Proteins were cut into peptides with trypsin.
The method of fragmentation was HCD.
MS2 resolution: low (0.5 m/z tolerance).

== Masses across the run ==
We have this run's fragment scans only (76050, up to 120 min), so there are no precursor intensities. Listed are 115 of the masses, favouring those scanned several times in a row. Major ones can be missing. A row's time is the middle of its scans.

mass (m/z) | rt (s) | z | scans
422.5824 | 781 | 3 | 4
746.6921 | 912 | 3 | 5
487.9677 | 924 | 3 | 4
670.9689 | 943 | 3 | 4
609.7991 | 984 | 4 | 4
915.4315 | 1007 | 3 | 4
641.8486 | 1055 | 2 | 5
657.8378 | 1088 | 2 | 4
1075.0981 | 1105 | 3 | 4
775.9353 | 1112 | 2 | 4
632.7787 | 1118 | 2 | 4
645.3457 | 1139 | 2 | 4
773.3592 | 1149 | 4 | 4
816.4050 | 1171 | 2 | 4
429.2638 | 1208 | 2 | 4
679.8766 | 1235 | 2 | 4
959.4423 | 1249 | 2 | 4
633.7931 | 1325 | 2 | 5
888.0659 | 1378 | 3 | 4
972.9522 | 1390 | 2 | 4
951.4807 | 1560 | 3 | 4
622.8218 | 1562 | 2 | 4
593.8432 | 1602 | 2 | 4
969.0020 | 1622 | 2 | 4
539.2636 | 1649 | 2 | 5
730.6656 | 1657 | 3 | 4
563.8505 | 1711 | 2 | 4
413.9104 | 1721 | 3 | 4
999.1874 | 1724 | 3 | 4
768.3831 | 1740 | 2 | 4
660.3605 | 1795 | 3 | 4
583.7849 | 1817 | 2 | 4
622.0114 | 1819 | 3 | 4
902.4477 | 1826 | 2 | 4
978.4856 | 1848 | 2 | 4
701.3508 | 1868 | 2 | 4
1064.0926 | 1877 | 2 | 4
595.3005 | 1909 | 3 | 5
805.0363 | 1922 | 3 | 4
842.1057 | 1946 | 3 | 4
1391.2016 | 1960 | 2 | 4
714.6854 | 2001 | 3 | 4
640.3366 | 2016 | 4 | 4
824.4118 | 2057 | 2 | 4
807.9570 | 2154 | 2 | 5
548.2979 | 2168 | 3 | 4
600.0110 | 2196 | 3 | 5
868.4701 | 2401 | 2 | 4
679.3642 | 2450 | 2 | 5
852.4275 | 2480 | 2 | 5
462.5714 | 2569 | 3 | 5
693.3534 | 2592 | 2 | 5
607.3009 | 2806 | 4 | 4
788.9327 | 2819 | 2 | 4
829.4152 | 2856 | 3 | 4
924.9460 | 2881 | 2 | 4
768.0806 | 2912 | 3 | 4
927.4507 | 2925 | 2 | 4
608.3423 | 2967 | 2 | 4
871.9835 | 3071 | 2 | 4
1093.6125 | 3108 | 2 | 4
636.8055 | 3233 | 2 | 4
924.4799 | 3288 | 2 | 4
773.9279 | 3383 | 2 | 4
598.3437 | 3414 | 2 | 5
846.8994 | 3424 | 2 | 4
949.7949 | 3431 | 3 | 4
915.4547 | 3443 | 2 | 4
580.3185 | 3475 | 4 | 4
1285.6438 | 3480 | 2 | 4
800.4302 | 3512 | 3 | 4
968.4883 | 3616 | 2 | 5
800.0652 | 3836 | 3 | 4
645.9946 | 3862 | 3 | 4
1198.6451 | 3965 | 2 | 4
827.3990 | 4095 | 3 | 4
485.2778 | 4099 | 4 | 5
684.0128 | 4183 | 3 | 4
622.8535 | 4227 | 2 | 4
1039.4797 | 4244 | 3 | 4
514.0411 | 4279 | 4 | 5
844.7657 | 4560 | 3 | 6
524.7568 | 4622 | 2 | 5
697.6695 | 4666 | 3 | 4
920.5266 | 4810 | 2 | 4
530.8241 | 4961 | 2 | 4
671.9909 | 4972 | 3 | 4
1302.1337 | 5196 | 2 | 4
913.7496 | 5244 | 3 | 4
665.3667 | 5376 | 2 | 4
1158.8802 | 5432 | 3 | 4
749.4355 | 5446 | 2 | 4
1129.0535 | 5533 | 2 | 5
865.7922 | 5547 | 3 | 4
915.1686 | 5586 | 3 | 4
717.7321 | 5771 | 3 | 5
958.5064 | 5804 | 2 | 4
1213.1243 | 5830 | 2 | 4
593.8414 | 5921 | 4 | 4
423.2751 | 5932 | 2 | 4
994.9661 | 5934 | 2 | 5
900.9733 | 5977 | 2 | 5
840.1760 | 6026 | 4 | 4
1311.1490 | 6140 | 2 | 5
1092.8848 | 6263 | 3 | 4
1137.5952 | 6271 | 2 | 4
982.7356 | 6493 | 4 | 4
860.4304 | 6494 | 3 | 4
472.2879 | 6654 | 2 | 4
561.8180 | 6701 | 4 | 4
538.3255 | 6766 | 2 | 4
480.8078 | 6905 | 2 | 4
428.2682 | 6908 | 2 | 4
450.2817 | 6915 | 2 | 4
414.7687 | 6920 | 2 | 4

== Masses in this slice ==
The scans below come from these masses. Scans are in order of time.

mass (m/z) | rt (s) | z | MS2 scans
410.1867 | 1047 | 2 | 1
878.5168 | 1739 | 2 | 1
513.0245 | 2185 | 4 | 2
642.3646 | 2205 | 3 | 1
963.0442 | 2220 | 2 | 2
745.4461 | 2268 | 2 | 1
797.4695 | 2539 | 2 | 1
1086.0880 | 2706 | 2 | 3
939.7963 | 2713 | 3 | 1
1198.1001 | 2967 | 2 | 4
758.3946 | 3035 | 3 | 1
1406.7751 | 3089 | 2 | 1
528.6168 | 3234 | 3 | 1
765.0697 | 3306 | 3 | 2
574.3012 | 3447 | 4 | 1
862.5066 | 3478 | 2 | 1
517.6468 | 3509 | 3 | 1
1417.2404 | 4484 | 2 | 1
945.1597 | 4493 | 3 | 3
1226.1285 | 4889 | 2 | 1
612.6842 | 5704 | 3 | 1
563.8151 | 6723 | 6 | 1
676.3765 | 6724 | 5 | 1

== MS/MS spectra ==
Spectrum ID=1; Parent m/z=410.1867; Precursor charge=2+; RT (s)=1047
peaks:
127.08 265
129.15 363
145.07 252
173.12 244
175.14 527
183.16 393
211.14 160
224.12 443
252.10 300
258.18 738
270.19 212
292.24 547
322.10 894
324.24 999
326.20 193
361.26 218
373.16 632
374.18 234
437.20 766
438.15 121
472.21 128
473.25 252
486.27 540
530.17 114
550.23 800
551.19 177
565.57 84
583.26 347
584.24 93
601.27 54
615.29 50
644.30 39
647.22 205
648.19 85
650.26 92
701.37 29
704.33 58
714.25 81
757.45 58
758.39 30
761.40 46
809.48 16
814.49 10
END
Leading candidate: DGPLDM(ox)R
Confidence: very strong
Runners-up: nothing close
Fragment annotation: y1 (175.14), y2 (322.10), y3 (437.20), y4 (550.23), y5 (647.22), y5²⁺ (324.24), y6 (704.33), b2 (173.12), b3 (270.19), b3-H2O (252.10), a2 (145.07), y3 iso1 (438.15), y4 iso1 (551.19), y5 iso1 (648.19)

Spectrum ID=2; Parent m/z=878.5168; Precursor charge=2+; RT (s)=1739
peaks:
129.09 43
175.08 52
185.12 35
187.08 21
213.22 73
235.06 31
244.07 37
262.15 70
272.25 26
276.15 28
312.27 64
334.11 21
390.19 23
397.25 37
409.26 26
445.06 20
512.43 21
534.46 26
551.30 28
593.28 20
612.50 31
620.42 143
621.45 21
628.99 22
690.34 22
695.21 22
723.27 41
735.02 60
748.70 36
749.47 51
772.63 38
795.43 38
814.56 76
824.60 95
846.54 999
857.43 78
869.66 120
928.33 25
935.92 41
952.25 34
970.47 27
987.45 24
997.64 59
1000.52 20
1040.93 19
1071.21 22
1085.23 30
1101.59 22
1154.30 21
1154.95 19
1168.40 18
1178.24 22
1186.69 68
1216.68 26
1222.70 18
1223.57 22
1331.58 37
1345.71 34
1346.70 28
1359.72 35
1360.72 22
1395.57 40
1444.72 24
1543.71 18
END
Leading candidate: VLVVEDNALLRHHLK
Confidence: very strong
Runners-up: nothing close
Fragment annotation: y3 (397.25), y4 (534.46), y5 (690.34), y9 (1101.59), y10 (1216.68), y11 (1345.71), y12 (1444.72), y13²⁺ (772.63), b2 (213.22), b3 (312.27), b11 (1222.70), b12 (1359.72), y1-H2O (129.09), a2 (185.12), a5 (512.43), prec-H2O²⁺ (869.66), y11 iso1 (1346.70), b12 iso1 (1360.72)

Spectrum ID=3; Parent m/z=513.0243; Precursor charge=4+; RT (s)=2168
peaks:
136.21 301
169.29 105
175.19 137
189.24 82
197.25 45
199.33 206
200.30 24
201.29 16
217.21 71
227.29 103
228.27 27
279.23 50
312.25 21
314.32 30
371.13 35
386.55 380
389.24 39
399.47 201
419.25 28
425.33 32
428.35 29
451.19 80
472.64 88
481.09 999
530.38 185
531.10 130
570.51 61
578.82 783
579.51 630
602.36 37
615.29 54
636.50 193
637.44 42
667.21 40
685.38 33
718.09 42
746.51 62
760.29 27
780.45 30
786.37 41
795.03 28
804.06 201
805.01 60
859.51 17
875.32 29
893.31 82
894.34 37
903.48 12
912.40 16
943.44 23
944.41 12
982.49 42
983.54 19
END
Leading candidate: LLSEN(deam)GYDPVYGARPLKR
Confidence: strong
Runners-up: nothing close
Fragment annotation: y1 (175.19), y7²⁺ (399.47), y8²⁺ (481.09), y10²⁺ (578.82), y10³⁺ (386.55), y11²⁺ (636.50), y12²⁺ (718.09), y13²⁺ (746.51), y14²⁺ (804.06), b2 (227.29), b3 (314.32), b6 (615.29), b8 (893.31), y7-NH3 (780.45), b4-H2O (425.33), b8-H2O (875.32), a2 (199.33), y9²⁺ or a5 (530.38), immonium Y (136.21), b8 iso1 (894.34)

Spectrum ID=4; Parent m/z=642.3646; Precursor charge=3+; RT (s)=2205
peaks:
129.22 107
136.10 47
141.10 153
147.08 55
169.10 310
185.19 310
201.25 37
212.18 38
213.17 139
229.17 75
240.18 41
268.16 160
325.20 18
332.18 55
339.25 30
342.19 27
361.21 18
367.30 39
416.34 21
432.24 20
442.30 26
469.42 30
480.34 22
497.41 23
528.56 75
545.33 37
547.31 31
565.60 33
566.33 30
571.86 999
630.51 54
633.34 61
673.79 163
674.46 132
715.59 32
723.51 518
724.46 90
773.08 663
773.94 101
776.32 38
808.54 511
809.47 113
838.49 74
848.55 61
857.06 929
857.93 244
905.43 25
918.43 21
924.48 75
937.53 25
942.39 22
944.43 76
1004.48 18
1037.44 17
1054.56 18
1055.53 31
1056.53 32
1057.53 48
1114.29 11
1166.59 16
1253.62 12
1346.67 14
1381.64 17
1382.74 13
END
Leading candidate: VLPAVVSVRVEGTASQGQK
Confidence: very strong
Runners-up: nothing close
Fragment annotation: y1 (147.08), y3 (332.18), y5 (547.31), y8 (776.32), y9 (905.43), y10 (1004.48), y12²⁺ (630.51), y13 (1346.67), y13²⁺ (673.79), y14²⁺ (723.51), y15²⁺ (773.08), y16²⁺ (808.54), y17²⁺ (857.06), y17³⁺ (571.86), b2 (213.17), b5 (480.34), y4-H2O (442.30), a2 (185.19), y1-H2O or y2-H2O²⁺ (129.22)

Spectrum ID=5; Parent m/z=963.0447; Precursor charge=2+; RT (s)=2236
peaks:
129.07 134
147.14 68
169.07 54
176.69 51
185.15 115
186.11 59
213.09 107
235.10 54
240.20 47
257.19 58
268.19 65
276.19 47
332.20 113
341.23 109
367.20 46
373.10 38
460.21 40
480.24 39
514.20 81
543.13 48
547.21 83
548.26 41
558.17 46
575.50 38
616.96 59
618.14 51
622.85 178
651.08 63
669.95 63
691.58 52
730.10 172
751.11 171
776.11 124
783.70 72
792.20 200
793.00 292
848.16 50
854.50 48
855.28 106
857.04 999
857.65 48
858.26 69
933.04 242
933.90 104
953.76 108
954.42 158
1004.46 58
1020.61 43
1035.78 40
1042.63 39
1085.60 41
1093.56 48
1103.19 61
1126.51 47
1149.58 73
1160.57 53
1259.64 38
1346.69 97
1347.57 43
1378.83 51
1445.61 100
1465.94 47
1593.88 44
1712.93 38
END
Same neutral mass as scan 4, at another charge. Shared peaks include scan 4's b5, y1, y3, y5, y8, y10, y13 and y17²⁺.
Leading candidate: VLPAVVSVRVEGTASQGQK
Confidence: very strong
Runners-up: nothing close
Fragment annotation: y1 (147.14), y3 (332.20), y4 (460.21), y5 (547.21), y8 (776.11), y10 (1004.46), y11 (1160.57), y12 (1259.64), y13 (1346.69), y14 (1445.61), y17 (1712.93), y17²⁺ (857.04), b2 (213.09), b5 (480.24), b10 (1020.61), b11 (1149.58), b14 (1378.83), b15 (1465.94), b16 (1593.88), y1-H2O (129.07), y2-H2O (257.19), a2 (185.15), prec-H2O²⁺ (953.76), y5 iso1 (548.26), y13 iso1 (1347.57)

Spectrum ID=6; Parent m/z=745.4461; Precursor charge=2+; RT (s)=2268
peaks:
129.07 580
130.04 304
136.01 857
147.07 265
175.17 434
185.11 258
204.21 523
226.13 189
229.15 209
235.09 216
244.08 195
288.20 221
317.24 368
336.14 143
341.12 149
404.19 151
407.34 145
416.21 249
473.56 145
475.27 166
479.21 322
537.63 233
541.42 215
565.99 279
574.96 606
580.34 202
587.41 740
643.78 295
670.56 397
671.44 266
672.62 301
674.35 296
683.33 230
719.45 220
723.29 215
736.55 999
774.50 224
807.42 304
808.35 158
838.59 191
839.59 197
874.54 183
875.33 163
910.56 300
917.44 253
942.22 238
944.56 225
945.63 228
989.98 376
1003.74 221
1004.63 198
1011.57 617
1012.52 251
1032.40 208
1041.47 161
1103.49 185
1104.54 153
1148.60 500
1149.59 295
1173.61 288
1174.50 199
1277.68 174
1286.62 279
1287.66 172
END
Leading candidate: (fo)-VTIHTARPGIVIGK
Confidence: moderate
Runners-up: nothing close
Fragment annotation: y1 (147.07), y2 (204.21), y3 (317.24), y4 (416.21), y7 (683.33), y8 (839.59), y9 (910.56), y10 (1011.57), y11 (1148.60), y11²⁺ (574.96), b2 (229.15), b4 (479.21), b5 (580.34), b7 (807.42), b7²⁺ (404.19), b11 (1173.61), b11²⁺ (587.41), b12 (1286.62), y1-H2O (129.07), prec-H2O²⁺ (736.55), b7 iso1 (808.35), y10 iso1 (1012.52), y11 iso1 (1149.59), b11 iso1 (1174.50), b12 iso1 (1287.66)

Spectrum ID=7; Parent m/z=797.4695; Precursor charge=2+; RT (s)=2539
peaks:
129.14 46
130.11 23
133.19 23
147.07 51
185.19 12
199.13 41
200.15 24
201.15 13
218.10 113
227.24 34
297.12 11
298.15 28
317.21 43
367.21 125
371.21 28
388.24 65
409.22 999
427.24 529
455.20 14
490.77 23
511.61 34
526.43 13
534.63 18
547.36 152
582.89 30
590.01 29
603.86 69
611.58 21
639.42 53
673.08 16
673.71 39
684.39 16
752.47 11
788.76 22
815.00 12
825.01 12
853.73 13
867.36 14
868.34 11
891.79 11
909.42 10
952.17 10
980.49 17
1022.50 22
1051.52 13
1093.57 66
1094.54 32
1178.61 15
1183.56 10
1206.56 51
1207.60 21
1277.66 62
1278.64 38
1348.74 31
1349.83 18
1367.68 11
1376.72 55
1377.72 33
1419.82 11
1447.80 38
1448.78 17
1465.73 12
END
Leading candidate: LLAIDRDPQAIAVAK
Confidence: very strong
Runners-up: nothing close
Fragment annotation: y1 (147.07), y2 (218.10), y3 (317.21), y4 (388.24), b2 (227.24), b3 (298.15), b9 (1022.50), b10 (1093.57), b10²⁺ (547.36), b11 (1206.56), b11²⁺ (603.86), b12 (1277.66), b12²⁺ (639.42), b13 (1376.72), b14 (1447.80), y1-H2O (129.14), y4-NH3 (371.21), a2 (199.13), a13 (1348.74), b10 iso1 (1094.54), b11 iso1 (1207.60), b13 iso1 (1377.72), b14 iso1 (1448.78)

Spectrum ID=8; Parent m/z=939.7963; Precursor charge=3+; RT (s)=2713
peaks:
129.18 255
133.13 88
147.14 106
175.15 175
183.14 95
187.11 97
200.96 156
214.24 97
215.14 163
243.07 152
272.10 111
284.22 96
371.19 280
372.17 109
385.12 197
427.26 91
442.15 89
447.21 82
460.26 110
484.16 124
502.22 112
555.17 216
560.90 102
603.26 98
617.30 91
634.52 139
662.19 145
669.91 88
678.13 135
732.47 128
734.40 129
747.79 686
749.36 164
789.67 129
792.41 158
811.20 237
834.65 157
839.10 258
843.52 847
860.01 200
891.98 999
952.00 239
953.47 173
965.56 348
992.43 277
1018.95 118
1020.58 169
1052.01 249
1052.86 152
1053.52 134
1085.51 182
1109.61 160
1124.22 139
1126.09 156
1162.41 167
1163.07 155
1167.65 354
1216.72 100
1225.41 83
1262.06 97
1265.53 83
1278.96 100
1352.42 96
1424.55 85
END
Leading candidate: IEQLFQQ(deam)PHDGVTGVNTGYDDLNKK
Confidence: weak
Runners-up: IEQLFQ(deam)QPHDGVTGVNTGYDDLNKK (very weak); IEQLFQQPHDGVTGVNTGYDDLNKK as its M+1 isotope (very weak)
Fragment annotation for the first candidate: y1 (147.14), y4 (502.22), y5 (617.30), y6 (732.47), y9 (1053.52), y12²⁺ (662.19), y12³⁺ (442.15), y13 (1424.55), y18²⁺ (965.56), b2 (243.07), b3 (371.19), b4 (484.16), b13²⁺ (747.79), a2 (215.14), y10 or y21²⁺ (1167.65)

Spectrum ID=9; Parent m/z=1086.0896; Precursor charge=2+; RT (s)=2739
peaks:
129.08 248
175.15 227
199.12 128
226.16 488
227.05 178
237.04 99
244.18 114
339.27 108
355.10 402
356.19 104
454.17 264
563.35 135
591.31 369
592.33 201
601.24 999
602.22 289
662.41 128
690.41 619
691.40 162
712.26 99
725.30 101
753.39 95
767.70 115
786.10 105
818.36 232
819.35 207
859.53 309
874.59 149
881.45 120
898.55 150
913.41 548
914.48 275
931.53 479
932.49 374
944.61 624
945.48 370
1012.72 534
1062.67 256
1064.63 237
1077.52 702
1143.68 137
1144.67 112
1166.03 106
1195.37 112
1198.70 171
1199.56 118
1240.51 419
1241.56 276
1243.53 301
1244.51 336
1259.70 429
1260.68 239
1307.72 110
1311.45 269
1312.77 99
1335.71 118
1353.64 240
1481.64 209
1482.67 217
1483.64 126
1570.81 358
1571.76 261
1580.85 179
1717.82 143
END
Leading candidate: IIQVHVKIPDDSPQPKLDE
Confidence: very strong
Runners-up: nothing close
Fragment annotation: y5 (601.24), y8 (913.41), y11 (1240.51), y12 (1353.64), y13 (1481.64), y14 (1580.85), y15 (1717.82), y15²⁺ (859.53), b3 (355.10), b4 (454.17), b5 (591.31), b6 (690.41), b7 (818.36), b8 (931.53), b10 (1143.68), b14 (1570.81), b14²⁺ (786.10), b16²⁺ (898.55), b18²⁺ (1012.72), y6-NH3 (712.26), a2 (199.12), a5 (563.35), a6 (662.41), prec-H2O²⁺ (1077.52), b3 iso1 (356.19), y5 iso1 (602.22), b6 iso1 (691.40), b10 iso1 (1144.67), y11 iso1 (1241.56), y13 iso1 (1482.67), b14 iso1 (1571.76)

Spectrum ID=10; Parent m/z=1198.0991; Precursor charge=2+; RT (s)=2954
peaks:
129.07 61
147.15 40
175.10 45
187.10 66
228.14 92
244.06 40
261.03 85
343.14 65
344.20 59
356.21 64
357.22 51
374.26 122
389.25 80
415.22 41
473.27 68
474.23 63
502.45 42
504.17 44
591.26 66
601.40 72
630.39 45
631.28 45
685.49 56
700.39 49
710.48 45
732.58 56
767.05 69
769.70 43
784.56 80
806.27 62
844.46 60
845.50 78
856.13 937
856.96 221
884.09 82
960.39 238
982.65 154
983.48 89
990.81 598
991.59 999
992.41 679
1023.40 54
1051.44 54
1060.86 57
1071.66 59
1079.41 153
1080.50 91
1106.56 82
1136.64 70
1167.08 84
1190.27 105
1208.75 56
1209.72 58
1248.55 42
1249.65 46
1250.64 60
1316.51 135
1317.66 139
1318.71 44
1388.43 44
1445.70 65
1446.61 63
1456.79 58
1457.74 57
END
Leading candidate: LAGEGEAGEHGAPAGDLYVQVQVK
Confidence: strong
Runners-up: nothing close
Fragment annotation: y1 (147.15), y3 (374.26), y4 (473.27), y5 (601.40), y6 (700.39), y12 (1316.51), y16²⁺ (856.13), b12 (1079.41), y1-H2O (129.07), y2-H2O (228.14), y3-H2O (356.21), y7-H2O (845.50), a4 (343.14), a12 (1051.44), b12 iso1 (1080.50), y12 iso1 (1317.66)

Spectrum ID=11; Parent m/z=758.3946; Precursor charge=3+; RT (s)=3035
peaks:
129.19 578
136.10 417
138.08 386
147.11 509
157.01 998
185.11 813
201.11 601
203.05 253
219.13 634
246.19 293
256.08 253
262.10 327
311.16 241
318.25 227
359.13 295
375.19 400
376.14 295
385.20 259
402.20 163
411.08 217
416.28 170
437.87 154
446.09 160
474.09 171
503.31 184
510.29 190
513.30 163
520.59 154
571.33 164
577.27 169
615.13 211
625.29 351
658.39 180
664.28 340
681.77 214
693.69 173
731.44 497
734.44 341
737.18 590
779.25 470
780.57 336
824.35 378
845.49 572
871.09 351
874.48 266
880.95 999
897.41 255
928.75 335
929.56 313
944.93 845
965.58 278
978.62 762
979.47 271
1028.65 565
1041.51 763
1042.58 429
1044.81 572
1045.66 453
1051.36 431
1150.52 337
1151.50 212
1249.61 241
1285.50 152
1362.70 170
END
Leading candidate: ALAEQAEVVLVVGSKN(deam)SSNSNR
Confidence: strong
Runners-up: nothing close
Fragment annotation: y5 (577.27), y6 (664.28), y7 (779.25), y10 (1051.36), y11 (1150.52), y12 (1249.61), y12²⁺ (625.29), y13 (1362.70), y13²⁺ (681.77), y14²⁺ (731.44), y16²⁺ (845.49), y17²⁺ (880.95), y18²⁺ (944.93), y20²⁺ (1044.81), b2 (185.11), b3 (256.08), b4 (385.20), b5 (513.30), y3-NH3 (359.13), a2 or y1-H2O (157.01), y11 iso1 (1151.50)

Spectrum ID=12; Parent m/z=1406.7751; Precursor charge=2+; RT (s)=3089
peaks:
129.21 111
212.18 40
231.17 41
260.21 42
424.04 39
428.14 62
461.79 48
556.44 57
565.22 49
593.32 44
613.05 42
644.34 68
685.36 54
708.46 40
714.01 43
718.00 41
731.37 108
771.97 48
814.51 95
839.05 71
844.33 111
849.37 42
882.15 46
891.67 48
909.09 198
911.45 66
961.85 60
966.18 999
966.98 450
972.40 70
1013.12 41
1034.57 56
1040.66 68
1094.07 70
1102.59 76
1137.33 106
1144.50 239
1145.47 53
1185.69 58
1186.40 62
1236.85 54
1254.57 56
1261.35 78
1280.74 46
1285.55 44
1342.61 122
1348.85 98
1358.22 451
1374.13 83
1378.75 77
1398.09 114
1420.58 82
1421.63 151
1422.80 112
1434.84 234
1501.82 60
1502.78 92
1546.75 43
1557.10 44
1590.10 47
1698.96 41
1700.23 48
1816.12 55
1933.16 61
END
Leading candidate: TLVNKEEPPKELPPAEPVLSPLEGTK
Confidence: strong
Runners-up: nothing close
Fragment annotation: y6 (644.34), y7 (731.37), y8 (844.33), y10 (1040.66), y14 (1434.84), y14²⁺ (718.00), y16²⁺ (839.05), b4 (428.14), b5 (556.44), b6 (685.36), b7 (814.51), b8 (911.45), b12 (1378.75), y1-H2O (129.21), y2-NH3 (231.17), prec-H2O²⁺ (1398.09)

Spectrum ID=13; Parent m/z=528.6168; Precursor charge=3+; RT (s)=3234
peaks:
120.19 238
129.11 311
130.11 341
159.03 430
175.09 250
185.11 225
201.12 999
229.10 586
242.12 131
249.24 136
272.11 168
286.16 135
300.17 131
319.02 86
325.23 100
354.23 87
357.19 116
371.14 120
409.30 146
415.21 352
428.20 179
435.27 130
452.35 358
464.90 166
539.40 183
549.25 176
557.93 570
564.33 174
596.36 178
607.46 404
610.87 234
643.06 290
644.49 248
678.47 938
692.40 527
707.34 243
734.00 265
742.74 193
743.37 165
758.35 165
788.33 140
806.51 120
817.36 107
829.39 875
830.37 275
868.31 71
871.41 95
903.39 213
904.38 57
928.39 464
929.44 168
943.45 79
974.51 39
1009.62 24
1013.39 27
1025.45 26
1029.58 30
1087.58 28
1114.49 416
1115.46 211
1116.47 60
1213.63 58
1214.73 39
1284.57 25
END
Leading candidate: VEAAVWVHQERIF
Confidence: very strong
Runners-up: nothing close
Fragment annotation: y3 (435.27), y4 (564.33), y5 (692.40), y6 (829.39), y6²⁺ (415.21), y7 (928.39), y7²⁺ (464.90), y8 (1114.49), y8²⁺ (557.93), y9 (1213.63), y9²⁺ (607.46), y10 (1284.57), y10²⁺ (643.06), y11²⁺ (678.47), y12²⁺ (742.74), b2 (229.10), b3 (300.17), b4 (371.14), y12-H2O²⁺ (734.00), b11-H2O²⁺ (644.49), a2 (201.12), a3 (272.11), immonium F (120.19), immonium W (159.03), y6 iso1 (830.37), y7 iso1 (929.44), y8 iso1 (1115.46), y9 iso1 (1214.73)

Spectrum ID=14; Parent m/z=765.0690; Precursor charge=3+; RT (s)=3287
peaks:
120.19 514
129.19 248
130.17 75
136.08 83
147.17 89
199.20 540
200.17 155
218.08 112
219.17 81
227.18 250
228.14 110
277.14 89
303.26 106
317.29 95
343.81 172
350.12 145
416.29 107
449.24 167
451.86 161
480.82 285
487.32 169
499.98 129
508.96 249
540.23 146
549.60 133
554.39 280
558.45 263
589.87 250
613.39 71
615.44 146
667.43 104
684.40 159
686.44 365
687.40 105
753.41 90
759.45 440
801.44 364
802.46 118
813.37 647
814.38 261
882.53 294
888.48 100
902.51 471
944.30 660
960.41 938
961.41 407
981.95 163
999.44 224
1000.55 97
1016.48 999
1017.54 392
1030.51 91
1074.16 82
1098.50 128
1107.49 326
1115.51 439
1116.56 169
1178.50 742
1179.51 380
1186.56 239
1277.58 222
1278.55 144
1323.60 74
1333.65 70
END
Leading candidate: ERIEGVEFFAVNTDAQALRK
Confidence: very strong
Runners-up: nothing close
Fragment annotation: y1 (147.17), y2 (303.26), y3 (416.29), y4 (487.32), y5 (615.44), y6 (686.44), y6²⁺ (343.81), y7 (801.44), y8 (902.51), y8²⁺ (451.86), y9 (1016.48), y9²⁺ (508.96), y10 (1115.51), y10²⁺ (558.45), y11 (1186.56), y12 (1333.65), y12²⁺ (667.43), b6 (684.40), b7 (813.37), b8 (960.41), b8²⁺ (480.82), b9 (1107.49), b9²⁺ (554.39), b10 (1178.50), b10²⁺ (589.87), b11 (1277.58), b19²⁺ (1074.16), y9-NH3 (999.44), y10-NH3 (1098.50), immonium F (120.19), y6 iso1 (687.40), y7 iso1 (802.46), b7 iso1 (814.38), b8 iso1 (961.41), y9-NH3 iso1 (1000.55), y9 iso1 (1017.54), y10 iso1 (1116.56), b10 iso1 (1179.51), b11 iso1 (1278.55)

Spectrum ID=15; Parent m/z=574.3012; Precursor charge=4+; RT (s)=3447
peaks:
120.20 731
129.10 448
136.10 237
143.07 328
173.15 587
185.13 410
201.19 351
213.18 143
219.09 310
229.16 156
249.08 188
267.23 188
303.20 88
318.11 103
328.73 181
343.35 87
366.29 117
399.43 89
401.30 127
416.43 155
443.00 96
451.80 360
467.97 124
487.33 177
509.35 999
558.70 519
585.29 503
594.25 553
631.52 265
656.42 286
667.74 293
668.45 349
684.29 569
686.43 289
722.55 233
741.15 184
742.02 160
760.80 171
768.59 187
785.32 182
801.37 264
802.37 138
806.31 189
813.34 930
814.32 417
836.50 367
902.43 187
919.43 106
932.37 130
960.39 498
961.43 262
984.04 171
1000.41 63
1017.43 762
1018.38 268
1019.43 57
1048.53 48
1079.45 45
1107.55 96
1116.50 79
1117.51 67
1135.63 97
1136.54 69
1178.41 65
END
Against scan 14, the neutral mass is about 0.99 Da heavier. Recurring here: scan 14's y4, y6, y7, y8, y8²⁺, y9²⁺, y10²⁺ and y12²⁺.
Leading candidate: ERIEGVEFFAVN(deam)TDAQALRK
Confidence: very strong
Runners-up: nothing close
Fragment annotation: y2 (303.20), y4 (487.33), y6 (686.43), y7 (801.37), y7²⁺ (401.30), y8 (902.43), y8²⁺ (451.80), y9 (1017.43), y9²⁺ (509.35), y10 (1116.50), y10²⁺ (558.70), y11²⁺ (594.25), y12²⁺ (667.74), y13²⁺ (741.15), y14²⁺ (806.31), y19³⁺ (722.55), b5 (585.29), b6 (684.29), b7 (813.34), b8 (960.39), b9 (1107.55), b10 (1178.41), y1-H2O (129.10), y9-NH3 (1000.41), a7 (785.32), a9 (1079.45), immonium F (120.20), y7 iso1 (802.37), b7 iso1 (814.32), b8 iso1 (961.43), y9 iso1 (1018.38), y10 iso1 (1117.51)

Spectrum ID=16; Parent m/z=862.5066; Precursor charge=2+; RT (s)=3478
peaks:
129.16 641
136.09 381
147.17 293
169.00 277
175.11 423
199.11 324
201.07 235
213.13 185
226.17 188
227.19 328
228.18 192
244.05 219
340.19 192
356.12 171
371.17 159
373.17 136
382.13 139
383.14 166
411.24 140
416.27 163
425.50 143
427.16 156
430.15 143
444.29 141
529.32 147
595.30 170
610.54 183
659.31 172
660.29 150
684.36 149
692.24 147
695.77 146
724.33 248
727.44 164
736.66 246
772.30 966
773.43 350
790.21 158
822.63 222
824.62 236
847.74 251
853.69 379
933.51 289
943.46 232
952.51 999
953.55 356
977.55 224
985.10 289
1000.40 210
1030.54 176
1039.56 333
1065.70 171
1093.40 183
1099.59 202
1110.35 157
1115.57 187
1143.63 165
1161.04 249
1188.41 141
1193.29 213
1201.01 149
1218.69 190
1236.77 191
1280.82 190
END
Leading candidate: LLLVK(ac)DIDIQSPTAR
Confidence: moderate
Runners-up: LLIVK(ac)DIDIQSPTAR (very weak)
These differ only by I and L, which have the same mass.
Fragment annotation for the first candidate: y1 (175.11), y4 (444.29), y6 (659.31), y7 (772.30), y9 (1000.40), y10 (1115.57), b2 (227.19), b3 (340.19), b6 (724.33), b8 (952.51), b9 (1065.70), b11 (1280.82), y4-NH3 (427.16), a2 (199.11), a4 (411.24), prec-H2O²⁺ (853.69), y7 iso1 (773.43), b8 iso1 (953.55)

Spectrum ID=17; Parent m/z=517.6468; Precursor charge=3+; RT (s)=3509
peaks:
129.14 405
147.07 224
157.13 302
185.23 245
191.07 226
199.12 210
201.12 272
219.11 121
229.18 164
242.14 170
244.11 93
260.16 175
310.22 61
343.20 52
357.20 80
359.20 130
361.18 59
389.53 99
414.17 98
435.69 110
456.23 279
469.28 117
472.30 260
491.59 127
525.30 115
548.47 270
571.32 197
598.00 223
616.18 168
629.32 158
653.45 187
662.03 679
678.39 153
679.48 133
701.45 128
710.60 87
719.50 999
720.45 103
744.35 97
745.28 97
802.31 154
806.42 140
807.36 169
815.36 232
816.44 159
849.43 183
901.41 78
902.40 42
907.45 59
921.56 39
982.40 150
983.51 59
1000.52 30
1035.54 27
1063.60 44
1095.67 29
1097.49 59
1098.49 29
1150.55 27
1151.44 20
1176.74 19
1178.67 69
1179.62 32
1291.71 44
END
Leading candidate: LDQVLRELQPVLK
Confidence: very strong
Runners-up: nothing close
Fragment annotation: y1 (147.07), y2 (260.16), y3 (359.20), y7²⁺ (414.17), y8²⁺ (491.59), y10²⁺ (598.00), y11²⁺ (662.03), y12²⁺ (719.50), b2 (229.18), b3 (357.20), b11 (1291.71), y1-H2O (129.14), y2-H2O (242.14), y10-H2O (1176.74), y12-H2O²⁺ (710.60), a2 (201.12), b4 or y4 (456.23), y9²⁺ or b9²⁺ (548.47)

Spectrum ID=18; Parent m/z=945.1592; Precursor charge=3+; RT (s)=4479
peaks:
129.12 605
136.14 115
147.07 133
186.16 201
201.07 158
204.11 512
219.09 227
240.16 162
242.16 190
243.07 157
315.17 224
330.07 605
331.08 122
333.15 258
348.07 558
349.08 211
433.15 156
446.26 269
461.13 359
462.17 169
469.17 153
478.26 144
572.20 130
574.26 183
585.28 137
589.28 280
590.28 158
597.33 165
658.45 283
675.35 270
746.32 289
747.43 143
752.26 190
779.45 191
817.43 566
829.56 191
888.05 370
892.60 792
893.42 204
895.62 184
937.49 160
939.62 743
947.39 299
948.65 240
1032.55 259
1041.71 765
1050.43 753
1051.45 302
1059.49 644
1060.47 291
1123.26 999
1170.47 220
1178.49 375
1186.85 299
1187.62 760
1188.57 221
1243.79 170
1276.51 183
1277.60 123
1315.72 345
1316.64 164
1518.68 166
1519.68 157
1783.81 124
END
Leading candidate: MSELQYGKIPELEKQLEAATQLEGK
Confidence: very strong
Runners-up: nothing close
Fragment annotation: y1 (147.07), y2 (204.11), y3 (333.15), y4 (446.26), y5 (574.26), y6 (675.35), y7 (746.32), y8 (817.43), y10 (1059.49), y11 (1187.62), y12²⁺ (658.45), y14²⁺ (779.45), y16 (1783.81), y16²⁺ (892.60), y19²⁺ (1041.71), y20²⁺ (1123.26), y22²⁺ (1243.79), y22³⁺ (829.56), b2 (219.09), b3 (348.07), b4 (461.13), b5 (589.28), b6 (752.26), b8 (937.49), b8²⁺ (469.17), b9 (1050.43), b11 (1276.51), b13 (1518.68), b15²⁺ (888.05), y1-H2O (129.12), y2-H2O (186.16), y3-H2O (315.17), b2-H2O (201.07), b3-H2O (330.07), b5-NH3 (572.20), a4 (433.15), b9-H2O or y19-H2O²⁺ (1032.55), y12 or b23²⁺ (1315.72), immonium Y (136.14), y7 iso1 (747.43), b9 iso1 (1051.45), y10 iso1 (1060.47), y11 iso1 (1188.57), b11 iso1 (1277.60), b13 iso1 (1519.68)

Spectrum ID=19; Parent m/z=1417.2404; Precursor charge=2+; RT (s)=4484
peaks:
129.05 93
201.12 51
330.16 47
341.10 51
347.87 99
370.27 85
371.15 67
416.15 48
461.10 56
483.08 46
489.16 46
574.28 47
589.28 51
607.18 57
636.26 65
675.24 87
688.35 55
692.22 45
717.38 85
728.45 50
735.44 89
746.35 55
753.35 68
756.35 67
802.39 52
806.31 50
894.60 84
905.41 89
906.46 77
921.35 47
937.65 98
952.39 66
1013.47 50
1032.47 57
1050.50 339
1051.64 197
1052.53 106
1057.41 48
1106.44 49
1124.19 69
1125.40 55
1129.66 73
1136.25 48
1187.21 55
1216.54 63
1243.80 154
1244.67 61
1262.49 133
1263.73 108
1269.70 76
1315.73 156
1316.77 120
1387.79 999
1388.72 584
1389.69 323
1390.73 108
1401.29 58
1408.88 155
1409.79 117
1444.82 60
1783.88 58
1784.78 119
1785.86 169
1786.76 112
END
The same neutral mass as scan 18, in a different charge state and at about the same time. Recurring here: scan 18's b5, b8, b9, y5, y6, y7, y16 and y22²⁺.
Leading candidate: MSELQYGKIPELEKQLEAATQLEGK
Confidence: very strong
Runners-up: nothing close
Fragment annotation: y5 (574.28), y6 (675.24), y7 (746.35), y12 (1315.73), y13 (1444.82), y16 (1783.88), y21²⁺ (1187.21), y22²⁺ (1243.80), b3 (347.87), b4 (461.10), b5 (589.28), b8 (937.65), b9 (1050.50), y1-H2O (129.05), y7-H2O (728.45), b2-H2O (201.12), b3-H2O (330.16), b6-NH3 (735.44), b9-H2O (1032.47), b10-H2O (1129.66), b9 iso1 (1051.64), y12 iso1 (1316.77)

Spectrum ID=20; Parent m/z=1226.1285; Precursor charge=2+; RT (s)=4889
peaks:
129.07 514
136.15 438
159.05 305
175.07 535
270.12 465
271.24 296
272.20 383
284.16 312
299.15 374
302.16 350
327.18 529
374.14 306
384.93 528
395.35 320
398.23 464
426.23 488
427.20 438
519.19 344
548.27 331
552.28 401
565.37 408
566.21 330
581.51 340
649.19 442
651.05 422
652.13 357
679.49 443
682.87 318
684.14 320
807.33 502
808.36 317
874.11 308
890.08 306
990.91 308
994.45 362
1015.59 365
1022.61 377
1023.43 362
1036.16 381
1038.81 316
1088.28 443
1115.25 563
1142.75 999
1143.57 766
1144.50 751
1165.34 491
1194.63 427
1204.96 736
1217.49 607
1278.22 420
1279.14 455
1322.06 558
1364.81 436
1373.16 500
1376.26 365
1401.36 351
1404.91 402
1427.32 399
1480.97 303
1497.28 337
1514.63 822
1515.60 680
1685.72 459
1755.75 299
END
Leading candidate: VGLGVK(carb)VAGITQDFTDGTTTNTGR
Confidence: weak
Runners-up: nothing close
Fragment annotation: y1 (175.07), y5 (548.27), y6 (649.19), y8 (807.33), y10 (1023.43), y14 (1514.63), y17 (1755.75), b3 (270.12), b4 (327.18), b5 (426.23), a2 (129.07), a5 (398.23), y8 iso1 (808.36), y14 iso1 (1515.60)

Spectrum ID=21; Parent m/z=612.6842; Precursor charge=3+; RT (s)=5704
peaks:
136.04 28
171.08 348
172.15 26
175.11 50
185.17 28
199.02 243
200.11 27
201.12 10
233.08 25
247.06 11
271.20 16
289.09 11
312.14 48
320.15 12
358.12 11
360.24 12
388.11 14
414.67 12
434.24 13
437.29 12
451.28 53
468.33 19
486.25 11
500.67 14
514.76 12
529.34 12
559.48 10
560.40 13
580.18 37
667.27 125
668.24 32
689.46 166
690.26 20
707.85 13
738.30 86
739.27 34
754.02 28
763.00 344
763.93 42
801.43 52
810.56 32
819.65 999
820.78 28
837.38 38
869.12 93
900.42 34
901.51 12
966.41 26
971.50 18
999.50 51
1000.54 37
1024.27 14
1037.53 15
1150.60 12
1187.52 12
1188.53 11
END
Leading candidate: VVLFGK(ac)LAEVASEYLR
Confidence: weak
Runners-up: nothing close
Fragment annotation: y1 (175.11), y3 (451.28), y4 (580.18), y5 (667.27), y6 (738.30), y7 (837.38), y8 (966.41), y12²⁺ (689.46), y13²⁺ (763.00), y14²⁺ (819.65), y15²⁺ (869.12), b2 (199.02), b3 (312.14), b9 (999.50), y13-H2O²⁺ (754.02), y14-H2O²⁺ (810.56), a2 (171.08), immonium Y (136.04), y5 iso1 (668.24), y6 iso1 (739.27), b9 iso1 (1000.54)

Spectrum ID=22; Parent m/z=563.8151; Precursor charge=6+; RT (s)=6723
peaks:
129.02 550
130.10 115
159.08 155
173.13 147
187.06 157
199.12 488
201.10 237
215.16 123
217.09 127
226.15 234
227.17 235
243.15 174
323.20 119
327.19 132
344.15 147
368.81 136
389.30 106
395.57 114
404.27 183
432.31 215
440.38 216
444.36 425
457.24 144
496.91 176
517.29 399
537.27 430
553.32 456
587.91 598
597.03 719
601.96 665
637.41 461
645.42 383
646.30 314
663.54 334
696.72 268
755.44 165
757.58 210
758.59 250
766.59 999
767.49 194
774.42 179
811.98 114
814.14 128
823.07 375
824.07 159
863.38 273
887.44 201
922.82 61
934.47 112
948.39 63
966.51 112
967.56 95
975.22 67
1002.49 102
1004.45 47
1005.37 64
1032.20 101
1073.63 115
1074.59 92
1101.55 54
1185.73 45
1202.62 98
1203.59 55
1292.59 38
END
Leading candidate: GRPIVNLLPLEQDERITAILPVTEFEEGVK as its M+2 isotope
Confidence: very weak
Runners-up: nothing close
Fragment annotation: y4 (432.31), y17²⁺ (966.51), b6 (637.41), b8 (863.38), b10 (1073.63), b10²⁺ (537.27), b11 (1202.62), b11²⁺ (601.96), b16²⁺ (922.82), y1-H2O (129.02), b11-NH3 (1185.73), b10 iso1 (1074.59), b11 iso1 (1203.59)

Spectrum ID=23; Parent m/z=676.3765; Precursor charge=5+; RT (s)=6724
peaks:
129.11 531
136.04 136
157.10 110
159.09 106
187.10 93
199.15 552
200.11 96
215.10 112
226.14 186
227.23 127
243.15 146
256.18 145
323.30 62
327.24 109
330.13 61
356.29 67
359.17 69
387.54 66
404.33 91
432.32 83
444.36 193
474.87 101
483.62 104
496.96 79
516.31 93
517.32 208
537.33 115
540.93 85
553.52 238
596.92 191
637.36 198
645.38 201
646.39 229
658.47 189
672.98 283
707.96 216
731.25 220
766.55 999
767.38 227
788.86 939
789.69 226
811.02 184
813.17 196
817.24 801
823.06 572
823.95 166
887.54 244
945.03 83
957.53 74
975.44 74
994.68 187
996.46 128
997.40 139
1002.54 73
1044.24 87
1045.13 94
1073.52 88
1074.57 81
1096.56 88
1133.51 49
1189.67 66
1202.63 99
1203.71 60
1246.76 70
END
Leading candidate: unknown

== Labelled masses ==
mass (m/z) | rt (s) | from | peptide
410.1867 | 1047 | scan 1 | DGPLDM(ox)R
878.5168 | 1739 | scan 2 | VLVVEDNALLRHHLK
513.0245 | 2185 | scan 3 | LLSEN(deam)GYDPVYGARPLKR
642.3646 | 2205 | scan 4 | VLPAVVSVRVEGTASQGQK
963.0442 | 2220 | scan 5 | VLPAVVSVRVEGTASQGQK
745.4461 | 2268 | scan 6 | (fo)-VTIHTARPGIVIGK (uncertain)
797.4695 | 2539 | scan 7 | LLAIDRDPQAIAVAK
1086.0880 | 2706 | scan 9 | IIQVHVKIPDDSPQPKLDE
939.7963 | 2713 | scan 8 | IEQLFQQ(deam)PHDGVTGVNTGYDDLNKK (modification uncertain)
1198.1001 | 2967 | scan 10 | LAGEGEAGEHGAPAGDLYVQVQVK
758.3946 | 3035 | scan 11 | ALAEQAEVVLVVGSKN(deam)SSNSNR
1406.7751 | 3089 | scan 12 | TLVNKEEPPKELPPAEPVLSPLEGTK
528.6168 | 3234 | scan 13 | VEAAVWVHQERIF
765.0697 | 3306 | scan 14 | ERIEGVEFFAVNTDAQALRK
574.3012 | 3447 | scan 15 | ERIEGVEFFAVN(deam)TDAQALRK
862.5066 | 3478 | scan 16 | LLLVK(ac)DIDIQSPTAR (uncertain)
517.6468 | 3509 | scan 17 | LDQVLRELQPVLK
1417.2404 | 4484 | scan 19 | MSELQYGKIPELEKQLEAATQLEGK
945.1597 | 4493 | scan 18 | MSELQYGKIPELEKQLEAATQLEGK
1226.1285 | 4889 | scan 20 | VGLGVK(carb)VAGITQDFTDGTTTNTGR (only a guess)
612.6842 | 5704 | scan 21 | VVLFGK(ac)LAEVASEYLR (only a guess)
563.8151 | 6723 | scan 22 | GRPIVNLLPLEQDERITAILPVTEFEEGVK as its M+2 isotope (only a guess)
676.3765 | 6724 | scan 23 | no label